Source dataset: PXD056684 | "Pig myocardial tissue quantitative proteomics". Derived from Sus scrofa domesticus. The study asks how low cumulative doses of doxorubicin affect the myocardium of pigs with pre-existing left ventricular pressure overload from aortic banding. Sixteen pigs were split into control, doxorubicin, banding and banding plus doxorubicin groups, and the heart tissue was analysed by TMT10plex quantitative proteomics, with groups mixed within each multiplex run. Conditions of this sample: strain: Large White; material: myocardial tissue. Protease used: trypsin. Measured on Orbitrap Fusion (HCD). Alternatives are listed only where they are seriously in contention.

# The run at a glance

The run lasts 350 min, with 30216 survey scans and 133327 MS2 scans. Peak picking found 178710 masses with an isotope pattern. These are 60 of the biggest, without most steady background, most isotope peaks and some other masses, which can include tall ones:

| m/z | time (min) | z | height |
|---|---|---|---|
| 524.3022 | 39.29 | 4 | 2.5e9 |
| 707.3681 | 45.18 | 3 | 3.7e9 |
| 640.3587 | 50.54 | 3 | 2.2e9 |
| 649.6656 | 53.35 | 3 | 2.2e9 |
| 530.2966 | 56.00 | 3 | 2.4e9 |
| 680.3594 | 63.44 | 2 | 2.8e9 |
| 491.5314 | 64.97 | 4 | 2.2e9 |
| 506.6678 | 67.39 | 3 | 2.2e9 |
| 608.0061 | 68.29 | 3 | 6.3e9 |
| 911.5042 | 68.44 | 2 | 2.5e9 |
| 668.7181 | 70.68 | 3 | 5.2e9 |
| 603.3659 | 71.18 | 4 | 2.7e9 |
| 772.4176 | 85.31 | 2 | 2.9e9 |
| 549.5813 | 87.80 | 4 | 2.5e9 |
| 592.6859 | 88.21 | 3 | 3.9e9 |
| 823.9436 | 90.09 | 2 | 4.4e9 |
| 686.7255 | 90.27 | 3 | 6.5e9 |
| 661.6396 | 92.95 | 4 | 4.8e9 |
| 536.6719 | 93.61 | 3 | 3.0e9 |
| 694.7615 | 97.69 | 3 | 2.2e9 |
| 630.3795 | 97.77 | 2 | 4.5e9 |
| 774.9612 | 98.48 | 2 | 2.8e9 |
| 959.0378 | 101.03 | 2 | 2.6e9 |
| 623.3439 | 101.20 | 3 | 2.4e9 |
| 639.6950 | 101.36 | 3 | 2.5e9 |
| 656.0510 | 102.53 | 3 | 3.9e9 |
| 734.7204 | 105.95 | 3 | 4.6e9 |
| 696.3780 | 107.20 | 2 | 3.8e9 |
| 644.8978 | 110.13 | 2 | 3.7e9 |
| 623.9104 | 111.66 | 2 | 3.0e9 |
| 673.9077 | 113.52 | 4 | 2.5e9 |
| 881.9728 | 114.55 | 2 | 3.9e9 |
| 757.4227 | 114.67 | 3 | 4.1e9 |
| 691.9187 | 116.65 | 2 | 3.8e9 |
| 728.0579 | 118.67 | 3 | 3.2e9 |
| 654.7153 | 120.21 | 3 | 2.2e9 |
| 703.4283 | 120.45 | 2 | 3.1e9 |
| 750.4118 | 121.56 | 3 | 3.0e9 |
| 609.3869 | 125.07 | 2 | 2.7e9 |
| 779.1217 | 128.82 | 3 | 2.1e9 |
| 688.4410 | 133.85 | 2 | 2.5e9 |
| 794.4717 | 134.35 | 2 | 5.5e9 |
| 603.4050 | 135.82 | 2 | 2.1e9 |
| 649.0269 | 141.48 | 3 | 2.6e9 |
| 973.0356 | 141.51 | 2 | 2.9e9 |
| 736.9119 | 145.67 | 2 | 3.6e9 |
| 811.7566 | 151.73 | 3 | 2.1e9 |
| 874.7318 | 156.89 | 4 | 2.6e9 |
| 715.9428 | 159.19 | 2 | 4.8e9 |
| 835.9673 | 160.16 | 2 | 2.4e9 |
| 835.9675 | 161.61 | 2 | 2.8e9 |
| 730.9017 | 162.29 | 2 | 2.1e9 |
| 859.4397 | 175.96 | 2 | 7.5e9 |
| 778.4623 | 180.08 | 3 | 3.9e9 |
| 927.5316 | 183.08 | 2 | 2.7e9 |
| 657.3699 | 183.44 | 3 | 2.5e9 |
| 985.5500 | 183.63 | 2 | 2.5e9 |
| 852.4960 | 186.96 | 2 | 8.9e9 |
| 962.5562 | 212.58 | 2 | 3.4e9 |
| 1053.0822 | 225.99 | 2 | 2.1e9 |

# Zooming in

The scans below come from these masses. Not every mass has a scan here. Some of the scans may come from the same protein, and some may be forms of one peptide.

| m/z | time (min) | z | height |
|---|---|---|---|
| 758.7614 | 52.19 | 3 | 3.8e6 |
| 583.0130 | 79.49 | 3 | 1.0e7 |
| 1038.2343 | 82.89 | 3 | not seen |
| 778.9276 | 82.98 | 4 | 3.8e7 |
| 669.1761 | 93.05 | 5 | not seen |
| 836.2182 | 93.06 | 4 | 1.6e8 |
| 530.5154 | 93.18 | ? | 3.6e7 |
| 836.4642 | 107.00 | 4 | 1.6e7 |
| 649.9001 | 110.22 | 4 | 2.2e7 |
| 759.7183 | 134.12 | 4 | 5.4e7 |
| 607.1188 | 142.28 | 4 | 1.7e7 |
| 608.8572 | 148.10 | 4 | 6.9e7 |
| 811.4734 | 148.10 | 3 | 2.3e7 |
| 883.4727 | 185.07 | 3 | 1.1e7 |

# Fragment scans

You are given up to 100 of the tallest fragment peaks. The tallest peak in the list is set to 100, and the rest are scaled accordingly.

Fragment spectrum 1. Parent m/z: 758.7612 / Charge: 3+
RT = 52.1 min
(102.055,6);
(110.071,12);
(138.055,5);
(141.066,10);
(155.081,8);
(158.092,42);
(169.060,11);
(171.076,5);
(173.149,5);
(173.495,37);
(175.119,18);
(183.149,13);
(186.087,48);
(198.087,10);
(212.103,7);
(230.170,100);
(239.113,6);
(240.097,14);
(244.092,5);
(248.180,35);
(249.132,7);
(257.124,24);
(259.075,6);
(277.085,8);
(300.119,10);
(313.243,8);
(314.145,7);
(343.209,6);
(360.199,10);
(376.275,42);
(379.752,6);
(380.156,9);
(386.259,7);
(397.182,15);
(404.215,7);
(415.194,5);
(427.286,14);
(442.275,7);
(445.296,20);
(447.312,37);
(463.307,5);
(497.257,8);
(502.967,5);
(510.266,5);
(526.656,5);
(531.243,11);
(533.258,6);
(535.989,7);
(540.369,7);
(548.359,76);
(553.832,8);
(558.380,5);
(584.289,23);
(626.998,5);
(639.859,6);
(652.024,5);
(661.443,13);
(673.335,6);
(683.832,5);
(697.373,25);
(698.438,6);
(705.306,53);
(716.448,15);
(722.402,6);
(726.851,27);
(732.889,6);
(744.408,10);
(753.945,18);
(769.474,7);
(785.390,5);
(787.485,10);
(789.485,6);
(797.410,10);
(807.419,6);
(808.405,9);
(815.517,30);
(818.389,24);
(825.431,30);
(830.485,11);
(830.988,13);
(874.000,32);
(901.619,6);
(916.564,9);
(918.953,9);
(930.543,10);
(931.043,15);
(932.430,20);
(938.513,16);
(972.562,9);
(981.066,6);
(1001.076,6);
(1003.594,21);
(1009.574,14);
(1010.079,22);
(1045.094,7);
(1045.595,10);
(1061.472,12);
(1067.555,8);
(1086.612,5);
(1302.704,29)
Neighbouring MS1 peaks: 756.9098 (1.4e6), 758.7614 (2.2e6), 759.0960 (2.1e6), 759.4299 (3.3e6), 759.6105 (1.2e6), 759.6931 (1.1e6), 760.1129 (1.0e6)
Peptide candidates:
1. NAAGTISK[TMT6plex]PSDSTGPITAK[TMT6plex] | confident, 99%
From: Titin (A0A8D1CN76)
Peaks accounted for: 230.170 whole tag, 548.359 y3, 186.087 b2, 158.092 a2, 376.275 y1, 447.312 y2, 874.000 y13++, 815.517 y6, 1302.704 y11, 257.124 b3, 1010.079 y16++ isotope, 1003.594 y8, 931.043 y14++ isotope, 397.182 b5-H2O, 1009.574 y16++, 240.097 b3-NH3, 661.443 y4, 830.988 y12++ isotope, 169.060 b2-NH3, 830.485 y12++, 930.543 y14++, 1045.595 y17++ isotope, 300.119 internal-PSD, 972.562 b8, 916.564 y7, 314.145 b4, 540.369 internal-ISK[TMT6plex]-H2O, 1045.094 y17++, 981.066 y15++, 379.752 y5++, 807.419 b15++, 239.113 b3-H2O, 415.194 b5, 558.380 internal-ISK[TMT6plex], 510.266 b6-H2O

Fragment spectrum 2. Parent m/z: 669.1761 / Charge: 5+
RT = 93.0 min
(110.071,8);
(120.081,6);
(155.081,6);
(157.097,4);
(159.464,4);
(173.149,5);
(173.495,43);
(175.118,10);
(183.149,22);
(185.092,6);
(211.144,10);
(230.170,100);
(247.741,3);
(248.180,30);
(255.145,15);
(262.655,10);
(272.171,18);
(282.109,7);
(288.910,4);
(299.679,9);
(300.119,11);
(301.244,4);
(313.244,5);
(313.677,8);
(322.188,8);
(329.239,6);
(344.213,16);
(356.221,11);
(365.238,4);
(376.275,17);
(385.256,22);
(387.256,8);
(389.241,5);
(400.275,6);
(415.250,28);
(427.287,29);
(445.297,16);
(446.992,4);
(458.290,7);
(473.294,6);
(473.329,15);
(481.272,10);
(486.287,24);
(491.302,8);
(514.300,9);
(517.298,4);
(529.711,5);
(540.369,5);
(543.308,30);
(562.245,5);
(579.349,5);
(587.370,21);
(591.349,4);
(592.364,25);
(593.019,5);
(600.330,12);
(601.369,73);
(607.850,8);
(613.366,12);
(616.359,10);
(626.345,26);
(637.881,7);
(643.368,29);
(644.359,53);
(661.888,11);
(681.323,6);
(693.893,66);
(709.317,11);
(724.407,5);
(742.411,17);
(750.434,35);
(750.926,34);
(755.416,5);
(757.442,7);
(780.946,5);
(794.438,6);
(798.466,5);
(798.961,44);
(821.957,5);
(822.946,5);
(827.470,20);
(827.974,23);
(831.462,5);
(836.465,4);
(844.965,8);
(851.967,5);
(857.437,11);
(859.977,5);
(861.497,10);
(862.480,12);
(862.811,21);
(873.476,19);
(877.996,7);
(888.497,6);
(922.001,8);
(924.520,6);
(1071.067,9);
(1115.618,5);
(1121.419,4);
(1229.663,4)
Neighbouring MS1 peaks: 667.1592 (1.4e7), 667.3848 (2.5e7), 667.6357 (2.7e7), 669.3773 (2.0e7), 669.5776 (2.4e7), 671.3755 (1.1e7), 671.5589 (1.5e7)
Peptide candidates:
1. [TMT6plex]-NAAGTISK[TMT6plex]PSDSTGPITAK[TMT6plex]DEVELPR | confident, 99%
From: Titin (A0A8D1CN76)
Peaks accounted for: 230.170 whole tag, 601.369 b8++, 693.893 y10++, 644.359 b5, 798.961 y12++, 750.434 y11++, 750.926 b11++, 543.308 b4, 427.287 internal-SK[TMT6plex]-H2O, 643.368 y9++, 415.250 b2, 626.345 b5-H2O, 592.364 b8-H2O++, 486.287 b3, 827.974 y13++ isotope, 385.256 y3, 183.149 internal-PI-CO, 862.811 y20+++ isotope, 827.470 y13++, 873.476 b14++, 272.171 y2, 742.411 y6, 445.297 internal-SK[TMT6plex], 344.213 b1, 255.145 y2-NH3, 862.480 y20+++, 613.366 y5, 300.119 internal-PSD, 857.437 y7, 616.359 a5, 211.144 internal-PI, 175.118 y1, 1071.067 y18++, 514.300 y4, 844.965 b13++, 387.256 a2, 607.850 y8++, 922.001 b15++, 877.996 y14++, 282.109 internal-PSD-H2O, 458.290 a3, 757.442 b6, 155.081 internal-GP, 794.438 b12++, 473.294 internal-K[TMT6plex]D, 185.092 internal-PS, 157.097 internal-PS-CO

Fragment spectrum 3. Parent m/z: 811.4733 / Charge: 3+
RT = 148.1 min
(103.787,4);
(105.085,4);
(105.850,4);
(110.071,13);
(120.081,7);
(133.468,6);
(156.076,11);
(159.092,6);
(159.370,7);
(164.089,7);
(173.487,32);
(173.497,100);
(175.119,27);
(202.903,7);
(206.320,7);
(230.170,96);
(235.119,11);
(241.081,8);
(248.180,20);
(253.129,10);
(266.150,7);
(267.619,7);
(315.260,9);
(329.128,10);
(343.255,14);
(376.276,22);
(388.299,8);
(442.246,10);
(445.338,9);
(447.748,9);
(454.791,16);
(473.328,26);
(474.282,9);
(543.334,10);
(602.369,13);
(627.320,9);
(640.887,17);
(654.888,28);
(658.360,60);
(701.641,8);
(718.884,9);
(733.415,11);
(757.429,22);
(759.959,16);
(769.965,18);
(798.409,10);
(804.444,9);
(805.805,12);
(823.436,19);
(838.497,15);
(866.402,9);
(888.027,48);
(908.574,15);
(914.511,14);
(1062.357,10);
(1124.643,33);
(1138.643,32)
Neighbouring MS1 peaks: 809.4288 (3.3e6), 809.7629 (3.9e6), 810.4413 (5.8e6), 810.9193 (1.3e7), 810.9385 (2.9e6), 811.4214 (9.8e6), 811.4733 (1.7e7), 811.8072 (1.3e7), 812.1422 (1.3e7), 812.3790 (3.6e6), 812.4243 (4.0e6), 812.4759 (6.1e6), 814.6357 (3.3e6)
Peptide candidates:
1. [TMT6plex]-LEADVHGK[TMT6plex]PLPTIEWLR | confident, 99%
From: Titin (A0A8D1CN76)
Peaks accounted for: 230.170 whole tag, 658.360 b4, 888.027 y13++, 1124.643 y9, 654.888 b8++, 175.119 y1, 757.429 b5, 769.965 y11++, 759.959 b10++, 838.497 y12++, 343.255 b1, 914.511 y7, 110.071 imm. H, 805.805 p-NH3+++, 543.334 b3, 315.260 a1, 447.748 b6++, 474.282 y3, 159.092 imm. W

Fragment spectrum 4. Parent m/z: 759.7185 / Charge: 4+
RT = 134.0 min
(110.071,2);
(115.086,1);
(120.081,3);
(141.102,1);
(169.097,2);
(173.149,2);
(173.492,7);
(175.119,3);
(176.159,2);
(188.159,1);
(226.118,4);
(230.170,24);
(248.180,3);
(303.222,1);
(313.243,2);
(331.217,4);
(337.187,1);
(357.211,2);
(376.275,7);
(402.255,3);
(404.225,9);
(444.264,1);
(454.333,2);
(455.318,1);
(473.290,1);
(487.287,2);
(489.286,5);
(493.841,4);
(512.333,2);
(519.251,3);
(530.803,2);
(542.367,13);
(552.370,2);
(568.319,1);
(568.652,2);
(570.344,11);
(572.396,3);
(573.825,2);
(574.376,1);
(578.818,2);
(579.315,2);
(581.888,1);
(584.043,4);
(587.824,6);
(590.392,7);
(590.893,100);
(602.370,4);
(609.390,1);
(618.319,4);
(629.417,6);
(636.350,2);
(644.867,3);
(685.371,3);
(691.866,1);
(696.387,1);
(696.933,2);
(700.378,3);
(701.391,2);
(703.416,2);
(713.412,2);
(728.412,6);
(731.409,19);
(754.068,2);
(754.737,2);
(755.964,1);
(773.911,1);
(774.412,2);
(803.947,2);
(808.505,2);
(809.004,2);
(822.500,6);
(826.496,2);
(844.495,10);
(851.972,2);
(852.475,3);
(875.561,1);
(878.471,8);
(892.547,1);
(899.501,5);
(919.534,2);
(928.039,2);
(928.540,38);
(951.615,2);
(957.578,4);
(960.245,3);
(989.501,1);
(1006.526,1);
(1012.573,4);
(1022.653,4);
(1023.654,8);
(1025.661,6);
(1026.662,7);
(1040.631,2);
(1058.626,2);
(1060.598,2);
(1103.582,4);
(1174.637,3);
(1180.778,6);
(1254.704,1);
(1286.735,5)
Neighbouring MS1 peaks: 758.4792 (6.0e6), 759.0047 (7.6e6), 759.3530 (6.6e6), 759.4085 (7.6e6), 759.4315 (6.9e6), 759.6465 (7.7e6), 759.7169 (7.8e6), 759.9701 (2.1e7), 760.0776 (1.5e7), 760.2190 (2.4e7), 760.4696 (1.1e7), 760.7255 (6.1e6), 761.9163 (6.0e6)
Peptide candidates:
1. [TMT6plex]-TASIEIITLDK[TMT6plex]PDPPK[TMT6plex]GPVK[TMT6plex] | confident, 99%
From: Titin (A0A8D1CN76)
Peaks accounted for: 590.893 y7++, 928.540 b13++, 230.170 whole tag, 731.409 b5, 542.367 y6++, 570.344 internal-DK[TMT6plex]P, 844.495 b6, 376.275 y1, 629.417 y4, 822.500 b11++, 1180.778 y7, 1286.735 b10, 489.286 b3, 602.370 b4, 957.578 b7, 584.043 y10+++, 331.217 b1, 493.841 y5++, 402.255 b2, 572.396 y3, 685.371 internal-DK[TMT6plex]PD, 696.933 y9++, 1058.626 b8, 919.534 b13-H2O++, 552.370 internal-PPK[TMT6plex], 703.416 a5, 473.290 internal-DK[TMT6plex], 574.376 a4, 875.561 y10++, 303.222 a1, 609.390 internal-PPK[TMT6plex]G, 455.318 internal-K[TMT6plex]P
Another precursor seems to contribute: [TMT6plex]-RPTELFSNPQFIVDGATR/3 at m/z 759.74, with 175.119 y1, 404.225 y4, 519.251 y5, 618.319 y6, 713.412 b4, 826.496 b5, 878.471 y8, 1006.526 y9, 1060.598 b7, 1103.582 y10, 1174.637 b8

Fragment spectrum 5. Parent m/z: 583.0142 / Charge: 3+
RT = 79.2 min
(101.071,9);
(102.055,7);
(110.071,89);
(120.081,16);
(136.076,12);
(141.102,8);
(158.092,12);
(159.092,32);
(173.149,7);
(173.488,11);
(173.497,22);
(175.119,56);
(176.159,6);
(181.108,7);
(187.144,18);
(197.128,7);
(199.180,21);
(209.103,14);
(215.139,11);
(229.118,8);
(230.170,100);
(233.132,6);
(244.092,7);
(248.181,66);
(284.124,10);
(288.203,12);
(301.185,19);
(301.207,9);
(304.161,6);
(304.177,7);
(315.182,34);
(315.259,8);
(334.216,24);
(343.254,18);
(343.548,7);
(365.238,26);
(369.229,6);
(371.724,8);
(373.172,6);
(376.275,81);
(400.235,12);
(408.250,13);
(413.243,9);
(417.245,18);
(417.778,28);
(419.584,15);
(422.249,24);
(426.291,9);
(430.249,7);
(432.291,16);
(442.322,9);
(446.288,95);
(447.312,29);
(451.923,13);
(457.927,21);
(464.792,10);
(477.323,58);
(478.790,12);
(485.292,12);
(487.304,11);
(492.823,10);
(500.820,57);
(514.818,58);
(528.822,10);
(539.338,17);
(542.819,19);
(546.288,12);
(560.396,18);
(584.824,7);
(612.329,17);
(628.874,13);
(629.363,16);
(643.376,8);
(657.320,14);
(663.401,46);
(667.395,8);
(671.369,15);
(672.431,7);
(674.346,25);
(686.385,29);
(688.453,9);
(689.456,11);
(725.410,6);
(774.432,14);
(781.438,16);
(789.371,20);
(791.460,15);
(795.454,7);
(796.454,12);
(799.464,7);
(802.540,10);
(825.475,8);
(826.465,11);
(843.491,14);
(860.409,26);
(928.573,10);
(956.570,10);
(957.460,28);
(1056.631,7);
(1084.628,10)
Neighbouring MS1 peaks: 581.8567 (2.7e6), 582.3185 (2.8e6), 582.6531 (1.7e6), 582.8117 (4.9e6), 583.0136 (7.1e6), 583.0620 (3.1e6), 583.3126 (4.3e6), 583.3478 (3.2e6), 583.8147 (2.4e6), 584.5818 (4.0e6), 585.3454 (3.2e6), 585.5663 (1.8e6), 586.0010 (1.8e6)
Peptide candidates:
1. [TMT6plex]-RNEITLQWTK[TMT6plex] | confident, 99%
From: Titin (A0A8D1CN76)
Peaks accounted for: 230.170 whole tag, 376.275 y1, 477.323 y2, 663.401 y3, 315.182 b3++, 159.092 imm. W, 686.385 b9++, 422.249 b5++, 542.819 b7++, 612.329 b3-NH3, 791.460 y4, 843.491 b5, 774.432 y4-NH3, 478.790 b6++, 826.465 b5-NH3, 928.573 a6, 956.570 b6, 1084.628 b7, 413.243 b5-H2O++, 101.071 imm. Q, 825.475 b5-H2O, 371.724 b4++, 102.055 imm. E, 1056.631 a7, 725.410 b4-NH3

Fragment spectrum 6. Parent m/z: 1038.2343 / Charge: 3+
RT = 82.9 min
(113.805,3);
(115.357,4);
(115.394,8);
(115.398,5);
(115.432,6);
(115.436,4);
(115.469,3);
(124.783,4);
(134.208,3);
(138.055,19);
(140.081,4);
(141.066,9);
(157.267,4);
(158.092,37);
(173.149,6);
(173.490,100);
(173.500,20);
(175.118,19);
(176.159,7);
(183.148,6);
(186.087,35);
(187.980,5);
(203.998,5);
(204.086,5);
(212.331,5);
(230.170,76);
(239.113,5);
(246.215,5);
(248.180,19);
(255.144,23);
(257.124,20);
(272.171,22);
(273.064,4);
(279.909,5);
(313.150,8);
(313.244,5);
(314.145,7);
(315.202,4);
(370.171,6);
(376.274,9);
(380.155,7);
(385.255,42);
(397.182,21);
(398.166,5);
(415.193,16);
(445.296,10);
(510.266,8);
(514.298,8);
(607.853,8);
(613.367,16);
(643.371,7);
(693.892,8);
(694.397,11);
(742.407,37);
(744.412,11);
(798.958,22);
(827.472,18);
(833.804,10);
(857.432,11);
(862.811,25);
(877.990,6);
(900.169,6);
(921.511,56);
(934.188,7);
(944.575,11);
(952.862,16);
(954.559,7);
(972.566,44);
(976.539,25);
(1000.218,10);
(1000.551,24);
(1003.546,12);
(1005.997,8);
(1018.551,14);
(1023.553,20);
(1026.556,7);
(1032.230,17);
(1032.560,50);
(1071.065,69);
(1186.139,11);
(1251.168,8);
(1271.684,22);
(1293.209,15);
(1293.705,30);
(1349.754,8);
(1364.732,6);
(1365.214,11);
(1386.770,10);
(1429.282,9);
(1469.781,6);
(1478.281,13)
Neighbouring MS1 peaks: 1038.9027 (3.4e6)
Against scan 2, this peptide measures about 229.16 Da lighter. Recurring here: scan 2's y7, y8++, y9++, y10++, y12++, y13++, y14++ and y18++. Moved by the same mass: scan 2's b2 to 186.087, b3 to 257.124, b4 to 314.145, b5 to 415.193.
Peptide candidates:
1. NAAGTISK[TMT6plex]PSDSTGPITAK[TMT6plex]DEVELPR | confident, 99%
From: Titin (A0A8D1CN76)
Peaks accounted for: 230.170 whole tag, 1071.065 y18++, 921.511 y15++, 1032.560 p-NH3+++, 972.566 b8, 385.255 y3, 158.092 a2, 742.407 y6, 186.087 b2, 1293.705 y20++ isotope, 976.539 y24+++, 1000.551 y25+++ isotope, 255.144 y2-NH3, 1271.684 b11, 798.958 y12++, 272.171 y2, 397.182 b5-H2O, 257.124 b3, 175.118 y1, 827.472 y13++, 1032.230 p-H2O+++, 613.367 y5, 415.193 b5, 952.862 y23+++, 1293.209 y20++, 857.432 y7, 944.575 a8, 694.397 y10++ isotope, 1186.139 b20++, 445.296 internal-SK[TMT6plex], 1000.218 y25+++, 1386.770 y10, 693.892 y10++, 514.298 y4, 607.853 y8++, 510.266 b6-H2O, 1349.754 y21++, 314.145 b4, 643.371 y9++, 954.559 b8-H2O, 877.990 y14++, 1364.732 b23++, 1469.781 b25++, 398.166 b5-NH3, 239.113 b3-H2O

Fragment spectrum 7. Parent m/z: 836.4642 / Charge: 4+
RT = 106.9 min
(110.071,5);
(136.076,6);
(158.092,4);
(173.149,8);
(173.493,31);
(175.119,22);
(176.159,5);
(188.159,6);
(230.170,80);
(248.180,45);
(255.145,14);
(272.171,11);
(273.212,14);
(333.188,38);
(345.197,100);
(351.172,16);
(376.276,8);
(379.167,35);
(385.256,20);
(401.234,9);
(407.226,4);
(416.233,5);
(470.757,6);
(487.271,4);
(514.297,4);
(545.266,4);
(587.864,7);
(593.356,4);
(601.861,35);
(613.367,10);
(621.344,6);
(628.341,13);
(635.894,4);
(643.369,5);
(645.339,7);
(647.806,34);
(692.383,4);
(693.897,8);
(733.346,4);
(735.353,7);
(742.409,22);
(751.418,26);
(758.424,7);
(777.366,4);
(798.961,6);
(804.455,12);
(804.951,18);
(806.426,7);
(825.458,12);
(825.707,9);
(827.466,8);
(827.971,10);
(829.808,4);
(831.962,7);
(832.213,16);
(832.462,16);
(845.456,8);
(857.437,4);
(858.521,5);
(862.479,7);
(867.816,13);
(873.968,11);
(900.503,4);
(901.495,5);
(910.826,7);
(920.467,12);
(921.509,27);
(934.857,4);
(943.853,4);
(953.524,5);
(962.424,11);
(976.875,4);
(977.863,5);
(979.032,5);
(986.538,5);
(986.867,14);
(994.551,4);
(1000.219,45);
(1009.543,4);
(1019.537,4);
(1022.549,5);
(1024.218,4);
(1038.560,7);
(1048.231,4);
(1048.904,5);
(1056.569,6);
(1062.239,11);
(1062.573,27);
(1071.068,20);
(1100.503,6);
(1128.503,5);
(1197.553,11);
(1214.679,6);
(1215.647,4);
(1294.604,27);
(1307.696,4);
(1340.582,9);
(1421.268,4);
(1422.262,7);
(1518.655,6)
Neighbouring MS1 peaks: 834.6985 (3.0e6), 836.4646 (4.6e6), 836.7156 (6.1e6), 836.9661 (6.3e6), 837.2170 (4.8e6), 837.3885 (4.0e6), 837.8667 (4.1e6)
Relative to scan 2, the neutral mass is about 0.98 Da heavier. Shared peaks include scan 2's y5, y6, y7, y9++, y12++, y13++, y18++ and y20+++. Moved by the same mass: scan 2's b1 to 345.197, b2 to 416.233, b3 to 487.271, b5 to 645.339, b6 to 758.424.
Peptide candidates:
1. [TMT6plex]-N[Deamidated]AAGTISK[TMT6plex]PSDSTGPITAK[TMT6plex]DEVELPR | confident, 99%
From: Titin (A0A8D1CN76)
Peaks accounted for: 345.197 b1, 230.170 whole tag, 1000.219 y25+++, 601.861 b8++, 921.509 y15++, 751.418 b11++, 742.409 y6, 175.119 y1, 1071.068 y18++, 385.256 y3, 832.462 p-NH3++++ isotope, 832.213 p-NH3++++, 255.145 y2-NH3, 986.867 b23+++, 867.816 b20+++, 272.171 y2, 873.968 b14++, 613.367 y5, 827.971 y13++ isotope, 693.897 b10++, 827.466 y13++, 845.456 b7, 862.479 y20+++, 910.826 b21+++, 831.962 p-H2O++++, 645.339 b5, 758.424 b6, 1056.569 b18-NH3++, 798.961 y12++, 643.369 y9++, 979.032 b16++, 416.233 b2, 1022.549 y17++, 487.271 b3, 158.092 y1-NH3, 943.853 b22+++, 857.437 y7, 514.297 y4

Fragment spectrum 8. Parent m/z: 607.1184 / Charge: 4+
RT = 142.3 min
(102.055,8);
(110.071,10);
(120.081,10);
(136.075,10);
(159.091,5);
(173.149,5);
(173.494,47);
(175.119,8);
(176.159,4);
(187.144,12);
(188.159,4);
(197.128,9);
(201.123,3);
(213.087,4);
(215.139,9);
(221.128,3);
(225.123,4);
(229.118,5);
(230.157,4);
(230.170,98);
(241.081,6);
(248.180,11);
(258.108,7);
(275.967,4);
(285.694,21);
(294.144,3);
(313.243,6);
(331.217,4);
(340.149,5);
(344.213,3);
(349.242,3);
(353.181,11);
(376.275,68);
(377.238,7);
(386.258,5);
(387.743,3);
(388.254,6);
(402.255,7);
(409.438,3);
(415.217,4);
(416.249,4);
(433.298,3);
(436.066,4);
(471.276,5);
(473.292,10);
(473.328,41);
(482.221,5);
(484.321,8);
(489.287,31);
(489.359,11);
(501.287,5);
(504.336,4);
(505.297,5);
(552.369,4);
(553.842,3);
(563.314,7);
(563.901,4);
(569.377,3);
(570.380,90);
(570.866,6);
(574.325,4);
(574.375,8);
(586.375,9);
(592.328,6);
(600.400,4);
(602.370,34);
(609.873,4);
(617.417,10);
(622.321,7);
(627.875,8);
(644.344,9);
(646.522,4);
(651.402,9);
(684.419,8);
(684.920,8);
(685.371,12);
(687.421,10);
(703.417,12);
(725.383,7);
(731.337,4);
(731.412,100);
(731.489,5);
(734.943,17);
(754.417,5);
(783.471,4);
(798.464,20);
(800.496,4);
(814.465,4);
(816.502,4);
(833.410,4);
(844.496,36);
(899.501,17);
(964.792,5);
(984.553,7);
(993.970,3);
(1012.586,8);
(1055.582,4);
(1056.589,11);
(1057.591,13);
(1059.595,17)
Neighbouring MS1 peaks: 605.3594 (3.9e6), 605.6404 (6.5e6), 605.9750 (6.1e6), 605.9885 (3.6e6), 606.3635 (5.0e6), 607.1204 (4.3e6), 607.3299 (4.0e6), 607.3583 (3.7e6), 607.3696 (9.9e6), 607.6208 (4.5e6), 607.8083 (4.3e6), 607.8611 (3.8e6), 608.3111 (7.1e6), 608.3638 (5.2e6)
Against scan 4, this peptide measures about 610.40 Da lighter. Recurring here: scan 4's b1, b2, b3, b4, b5, b6 and y1. Moved by the same mass, divided by the ion's charge: scan 4's y7 to 570.380 (y3 here), y7++ to 285.694 (y3++ here).
Peptide candidates:
1. [TMT6plex]-TASIEIITLDK[TMT6plex]PDPPK[TMT6plex] | confident, 99%
From: Titin (A0A8D1CN76)
Peaks accounted for: 731.412 b5, 230.170 whole tag, 570.380 y3, 376.275 y1, 473.328 y2, 844.496 b6, 602.370 b4, 489.287 b3, 285.694 y3++, 734.943 y9++, 187.144 internal-IT-CO, 703.417 a5, 685.371 internal-DK[TMT6plex]PD, 687.421 internal-TLDK[TMT6plex], 473.292 internal-DK[TMT6plex], 197.128 internal-IT-H2O, 215.139 internal-IT, 586.375 internal-LDK[TMT6plex], 684.920 y8++ isotope, 574.375 a4, 684.419 y8++, 627.875 y7++, 102.055 imm. E, 402.255 b2, 471.276 b3-H2O, 229.118 internal-LD, 816.502 a6, 213.087 internal-PD, 331.217 b1, 552.369 y3-H2O, 201.123 internal-SI

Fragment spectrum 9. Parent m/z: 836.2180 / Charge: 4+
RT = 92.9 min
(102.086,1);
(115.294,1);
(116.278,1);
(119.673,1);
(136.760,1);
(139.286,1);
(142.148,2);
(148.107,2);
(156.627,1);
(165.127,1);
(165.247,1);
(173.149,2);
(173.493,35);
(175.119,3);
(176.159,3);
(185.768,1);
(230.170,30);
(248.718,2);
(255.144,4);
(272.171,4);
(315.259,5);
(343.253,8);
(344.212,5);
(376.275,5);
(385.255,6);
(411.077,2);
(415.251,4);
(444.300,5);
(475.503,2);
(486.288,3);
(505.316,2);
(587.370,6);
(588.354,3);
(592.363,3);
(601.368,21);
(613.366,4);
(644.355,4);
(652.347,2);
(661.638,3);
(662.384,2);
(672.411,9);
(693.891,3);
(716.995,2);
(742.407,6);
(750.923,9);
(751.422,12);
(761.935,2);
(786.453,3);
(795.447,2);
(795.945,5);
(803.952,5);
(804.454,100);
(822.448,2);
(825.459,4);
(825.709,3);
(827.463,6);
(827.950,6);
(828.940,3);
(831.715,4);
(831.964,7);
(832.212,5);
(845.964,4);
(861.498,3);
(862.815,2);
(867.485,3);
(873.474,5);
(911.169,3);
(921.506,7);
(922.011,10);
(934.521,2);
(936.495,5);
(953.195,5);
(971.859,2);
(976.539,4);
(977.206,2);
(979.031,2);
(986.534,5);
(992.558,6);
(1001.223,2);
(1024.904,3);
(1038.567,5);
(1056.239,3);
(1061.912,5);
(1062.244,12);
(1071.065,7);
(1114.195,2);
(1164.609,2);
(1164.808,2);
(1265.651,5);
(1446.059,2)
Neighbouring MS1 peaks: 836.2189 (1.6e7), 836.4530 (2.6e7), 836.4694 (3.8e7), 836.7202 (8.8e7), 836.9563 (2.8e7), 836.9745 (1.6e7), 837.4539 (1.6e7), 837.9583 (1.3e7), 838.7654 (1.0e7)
Same neutral mass as scan 2, in a different charge state and at about the same time. Recurring here: that scan's y1, y2, y3, y5, y6, y10++, y13++ and y18++.
Peptide candidates:
1. [TMT6plex]-NAAGTISK[TMT6plex]PSDSTGPITAK[TMT6plex]DEVELPR | confident, 99%
From: Titin (A0A8D1CN76)
Peaks accounted for: 230.170 whole tag, 601.368 b8++, 751.422 b11++ isotope, 922.011 y15++ isotope, 750.923 b11++, 831.964 p-NH3++++, 1071.065 y18++, 921.506 y15++, 385.255 y3, 742.407 y6, 827.463 y13++, 873.474 b14++, 986.534 b23+++, 344.212 b1, 832.212 p-NH3++++ isotope, 255.144 y2-NH3, 976.539 y24+++, 272.171 y2, 644.355 b5, 831.715 p-H2O++++, 415.251 b2, 613.366 y5, 693.891 y10++, 867.485 b20+++, 175.119 y1, 486.288 b3, 592.363 b8-H2O++, 979.031 y16++

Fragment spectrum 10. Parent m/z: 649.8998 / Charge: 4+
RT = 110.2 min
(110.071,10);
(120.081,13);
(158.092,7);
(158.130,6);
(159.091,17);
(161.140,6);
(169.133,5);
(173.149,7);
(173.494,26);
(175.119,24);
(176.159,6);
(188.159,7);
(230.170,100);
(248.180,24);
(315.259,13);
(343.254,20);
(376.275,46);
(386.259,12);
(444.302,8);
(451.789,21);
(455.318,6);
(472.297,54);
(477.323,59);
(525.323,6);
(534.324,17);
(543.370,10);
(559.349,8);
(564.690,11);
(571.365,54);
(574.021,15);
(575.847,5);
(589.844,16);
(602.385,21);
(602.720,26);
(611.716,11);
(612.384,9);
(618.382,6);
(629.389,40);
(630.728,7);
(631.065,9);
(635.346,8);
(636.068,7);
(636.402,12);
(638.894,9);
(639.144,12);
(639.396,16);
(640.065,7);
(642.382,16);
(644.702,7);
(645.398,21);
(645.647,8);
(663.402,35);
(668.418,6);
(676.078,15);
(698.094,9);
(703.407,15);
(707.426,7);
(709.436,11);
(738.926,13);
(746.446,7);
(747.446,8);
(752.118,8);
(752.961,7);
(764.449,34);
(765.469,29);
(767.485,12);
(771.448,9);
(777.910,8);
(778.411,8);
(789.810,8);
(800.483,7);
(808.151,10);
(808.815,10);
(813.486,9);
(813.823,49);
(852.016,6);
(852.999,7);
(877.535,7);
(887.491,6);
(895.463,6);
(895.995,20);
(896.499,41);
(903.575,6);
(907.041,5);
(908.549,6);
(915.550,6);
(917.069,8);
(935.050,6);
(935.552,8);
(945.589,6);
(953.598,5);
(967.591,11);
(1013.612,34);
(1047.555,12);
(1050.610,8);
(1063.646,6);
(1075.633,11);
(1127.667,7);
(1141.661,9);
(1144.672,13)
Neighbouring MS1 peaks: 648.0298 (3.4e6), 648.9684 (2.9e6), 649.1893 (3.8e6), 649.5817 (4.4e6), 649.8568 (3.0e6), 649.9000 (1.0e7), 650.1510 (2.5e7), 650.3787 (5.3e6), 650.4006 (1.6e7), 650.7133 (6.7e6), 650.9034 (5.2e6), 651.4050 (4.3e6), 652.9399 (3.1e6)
Peptide candidates:
1. [TMT6plex]-IEVPVSGRPK[TMT6plex]PTITWTK[TMT6plex] | confident, 99%
From: Titin (A0A8D1CN76)
Peaks accounted for: 230.170 whole tag, 477.323 y2, 571.365 b3, 472.297 b2, 376.275 y1, 663.402 y3, 764.449 y4, 1013.612 y14++, 765.469 y9++, 645.398 b14+++, 343.254 b1, 159.091 imm. W, 534.324 b8++, 676.078 y14+++, 574.021 b12+++, 315.259 a1, 767.485 b5, 611.716 b13+++, 967.591 b14++, 1075.633 y7, 543.370 a3, 645.647 p-NH3++++, 752.118 y16+++, 917.069 b13++, 1050.610 b8-NH3, 444.302 a2, 1127.667 y16++, 752.961 b10-NH3++, 746.446 y4-H2O, 707.426 b15+++, 877.535 y5, 455.318 internal-PK[TMT6plex], 908.549 b13-NH3++, 668.418 b4, 525.323 b8-H2O++, 852.016 b12-NH3++, 915.550 y12++, 907.041 y12-NH3++

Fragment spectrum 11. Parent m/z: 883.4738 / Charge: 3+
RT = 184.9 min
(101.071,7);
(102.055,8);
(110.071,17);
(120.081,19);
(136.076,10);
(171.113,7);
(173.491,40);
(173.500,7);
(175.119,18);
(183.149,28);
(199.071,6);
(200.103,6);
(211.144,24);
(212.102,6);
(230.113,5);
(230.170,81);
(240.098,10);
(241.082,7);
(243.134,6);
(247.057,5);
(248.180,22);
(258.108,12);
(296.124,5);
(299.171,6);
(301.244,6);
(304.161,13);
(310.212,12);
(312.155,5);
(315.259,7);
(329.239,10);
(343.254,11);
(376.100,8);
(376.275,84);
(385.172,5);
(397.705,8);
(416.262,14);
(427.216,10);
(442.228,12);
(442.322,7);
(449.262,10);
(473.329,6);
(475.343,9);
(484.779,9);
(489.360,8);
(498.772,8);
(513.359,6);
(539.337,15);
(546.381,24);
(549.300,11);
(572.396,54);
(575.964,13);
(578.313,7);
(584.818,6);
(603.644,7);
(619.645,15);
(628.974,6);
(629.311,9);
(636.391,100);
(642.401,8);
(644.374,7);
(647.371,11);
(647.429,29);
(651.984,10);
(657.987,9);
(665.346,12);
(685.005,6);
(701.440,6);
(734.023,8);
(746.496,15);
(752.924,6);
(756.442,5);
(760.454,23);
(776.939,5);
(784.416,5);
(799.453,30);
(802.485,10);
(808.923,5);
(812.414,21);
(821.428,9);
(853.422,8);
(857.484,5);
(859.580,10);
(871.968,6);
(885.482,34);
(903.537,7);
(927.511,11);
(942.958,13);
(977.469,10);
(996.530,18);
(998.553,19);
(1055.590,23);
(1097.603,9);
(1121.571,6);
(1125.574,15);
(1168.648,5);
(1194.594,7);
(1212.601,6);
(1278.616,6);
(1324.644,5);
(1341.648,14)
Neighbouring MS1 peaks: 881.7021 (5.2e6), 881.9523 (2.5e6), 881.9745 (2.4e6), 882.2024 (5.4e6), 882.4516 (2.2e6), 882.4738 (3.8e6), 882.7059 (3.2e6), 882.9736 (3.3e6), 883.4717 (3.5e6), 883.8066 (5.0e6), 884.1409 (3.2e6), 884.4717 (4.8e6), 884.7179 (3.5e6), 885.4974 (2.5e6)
Peptide candidates:
1. [TMT6plex]-YGQSFALESEPIVAQYPYK[TMT6plex] | confident, 99%
From: Titin (A0A8D1CN76)
Peaks accounted for: 636.391 y3, 376.275 y1, 230.170 whole tag, 799.453 y4, 812.414 b5, 998.553 y6, 120.081 imm. F, 996.530 b7, 1125.574 b8, 539.337 y2, 1341.648 b10, 665.346 b4, 310.212 internal-PIV, 927.511 y5, 136.076 imm. Y, 427.216 internal-SEPI, 1097.603 y7, 102.055 imm. E, 578.313 b3, 1194.594 b9-H2O, 101.071 imm. Q, 1212.601 b9, 299.171 internal-VAQ, 784.416 a5

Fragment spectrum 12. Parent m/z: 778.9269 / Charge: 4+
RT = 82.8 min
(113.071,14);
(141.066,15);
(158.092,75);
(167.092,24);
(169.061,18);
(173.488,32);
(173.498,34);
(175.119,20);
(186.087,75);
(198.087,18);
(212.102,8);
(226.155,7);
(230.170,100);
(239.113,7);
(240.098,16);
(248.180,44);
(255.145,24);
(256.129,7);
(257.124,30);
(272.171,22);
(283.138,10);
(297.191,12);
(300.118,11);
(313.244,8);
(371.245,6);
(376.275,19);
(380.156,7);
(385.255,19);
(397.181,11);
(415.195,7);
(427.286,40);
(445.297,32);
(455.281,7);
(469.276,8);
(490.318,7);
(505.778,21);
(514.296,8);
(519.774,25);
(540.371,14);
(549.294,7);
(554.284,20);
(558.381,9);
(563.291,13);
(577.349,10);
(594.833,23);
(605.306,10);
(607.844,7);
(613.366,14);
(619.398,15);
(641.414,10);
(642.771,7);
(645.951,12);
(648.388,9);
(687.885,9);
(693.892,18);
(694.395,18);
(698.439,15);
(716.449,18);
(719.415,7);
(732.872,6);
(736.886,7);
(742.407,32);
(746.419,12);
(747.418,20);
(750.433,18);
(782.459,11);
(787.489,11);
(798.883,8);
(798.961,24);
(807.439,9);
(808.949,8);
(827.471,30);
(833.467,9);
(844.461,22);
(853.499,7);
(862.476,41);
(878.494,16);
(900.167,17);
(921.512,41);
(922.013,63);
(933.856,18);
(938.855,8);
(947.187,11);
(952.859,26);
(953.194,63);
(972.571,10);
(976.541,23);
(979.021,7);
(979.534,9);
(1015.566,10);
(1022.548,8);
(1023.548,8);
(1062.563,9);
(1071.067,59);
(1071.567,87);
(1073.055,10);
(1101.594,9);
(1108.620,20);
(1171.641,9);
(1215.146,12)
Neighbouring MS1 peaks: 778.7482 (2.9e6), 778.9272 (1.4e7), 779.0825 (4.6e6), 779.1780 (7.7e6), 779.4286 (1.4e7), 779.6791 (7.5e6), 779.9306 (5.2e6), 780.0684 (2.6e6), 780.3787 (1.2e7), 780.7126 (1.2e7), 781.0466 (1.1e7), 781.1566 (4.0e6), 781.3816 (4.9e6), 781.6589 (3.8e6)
The same neutral mass as scan 6, at another charge and at about the same time. The peaks in common include scan 6's y8++, y10++, y12++, y13++, y15++, y18++, y23+++ and y24+++.
Peptide candidates:
1. NAAGTISK[TMT6plex]PSDSTGPITAK[TMT6plex]DEVELPR | confident, 99%
From: Titin (A0A8D1CN76)
Peaks accounted for: 230.170 whole tag, 1071.567 y18++ isotope, 186.087 b2, 158.092 a2, 953.194 y23+++ isotope, 922.013 y15++ isotope, 1071.067 y18++, 862.476 y20+++, 921.512 y15++, 742.407 y6, 257.124 b3, 827.471 y13++, 952.859 y23+++, 798.961 y12++, 255.145 y2-NH3, 976.541 y24+++, 272.171 y2, 175.119 y1, 385.255 y3, 694.395 y10++ isotope, 169.061 b2-NH3, 933.856 y22+++, 750.433 y11++, 693.892 y10++, 900.167 y21+++, 240.098 b3-NH3, 613.366 y5, 540.371 internal-ISK[TMT6plex]-H2O, 300.118 internal-PSD, 397.181 b5-H2O, 972.571 b8, 833.467 y19+++, 558.381 internal-ISK[TMT6plex], 514.296 y4, 1022.548 y17++, 415.195 b5, 239.113 b3-H2O, 979.021 y16++, 256.129 internal-TGP, 607.844 y8++

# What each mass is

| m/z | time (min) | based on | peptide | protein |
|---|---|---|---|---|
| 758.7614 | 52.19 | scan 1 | NAAGTISK[TMT6plex]PSDSTGPITAK[TMT6plex] | Titin (A0A8D1CN76) |
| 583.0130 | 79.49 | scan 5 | [TMT6plex]-RNEITLQWTK[TMT6plex] | Titin (A0A8D1CN76) |
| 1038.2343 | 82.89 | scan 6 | NAAGTISK[TMT6plex]PSDSTGPITAK[TMT6plex]DEVELPR | Titin (A0A8D1CN76) |
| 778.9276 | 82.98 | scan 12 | NAAGTISK[TMT6plex]PSDSTGPITAK[TMT6plex]DEVELPR | Titin (A0A8D1CN76) |
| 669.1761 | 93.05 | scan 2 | [TMT6plex]-NAAGTISK[TMT6plex]PSDSTGPITAK[TMT6plex]DEVELPR | Titin (A0A8D1CN76) |
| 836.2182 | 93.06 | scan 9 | [TMT6plex]-NAAGTISK[TMT6plex]PSDSTGPITAK[TMT6plex]DEVELPR | Titin (A0A8D1CN76) |
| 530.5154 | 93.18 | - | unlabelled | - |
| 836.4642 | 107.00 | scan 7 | [TMT6plex]-N[Deamidated]AAGTISK[TMT6plex]PSDSTGPITAK[TMT6plex]DEVELPR | Titin (A0A8D1CN76) |
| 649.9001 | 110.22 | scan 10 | [TMT6plex]-IEVPVSGRPK[TMT6plex]PTITWTK[TMT6plex] | Titin (A0A8D1CN76) |
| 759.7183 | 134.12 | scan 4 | [TMT6plex]-TASIEIITLDK[TMT6plex]PDPPK[TMT6plex]GPVK[TMT6plex] | Titin (A0A8D1CN76) |
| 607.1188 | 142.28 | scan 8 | [TMT6plex]-TASIEIITLDK[TMT6plex]PDPPK[TMT6plex] | Titin (A0A8D1CN76) |
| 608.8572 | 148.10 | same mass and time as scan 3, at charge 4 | [TMT6plex]-LEADVHGK[TMT6plex]PLPTIEWLR | Titin (A0A8D1CN76) |
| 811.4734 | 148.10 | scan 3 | [TMT6plex]-LEADVHGK[TMT6plex]PLPTIEWLR | Titin (A0A8D1CN76) |
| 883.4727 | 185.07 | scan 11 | [TMT6plex]-YGQSFALESEPIVAQYPYK[TMT6plex] | Titin (A0A8D1CN76) |

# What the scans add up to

- Scans 1, 2, 3, 4, 5, 6, 7, 8, 9, 10, 11 and 12: 8 peptides of Titin (A0A8D1CN76). These scans cover residues 16846-16862, 16909-16928, 17000-17018, 17131-17140, 17196-17221 and 17242-17258 of its 27023 residues.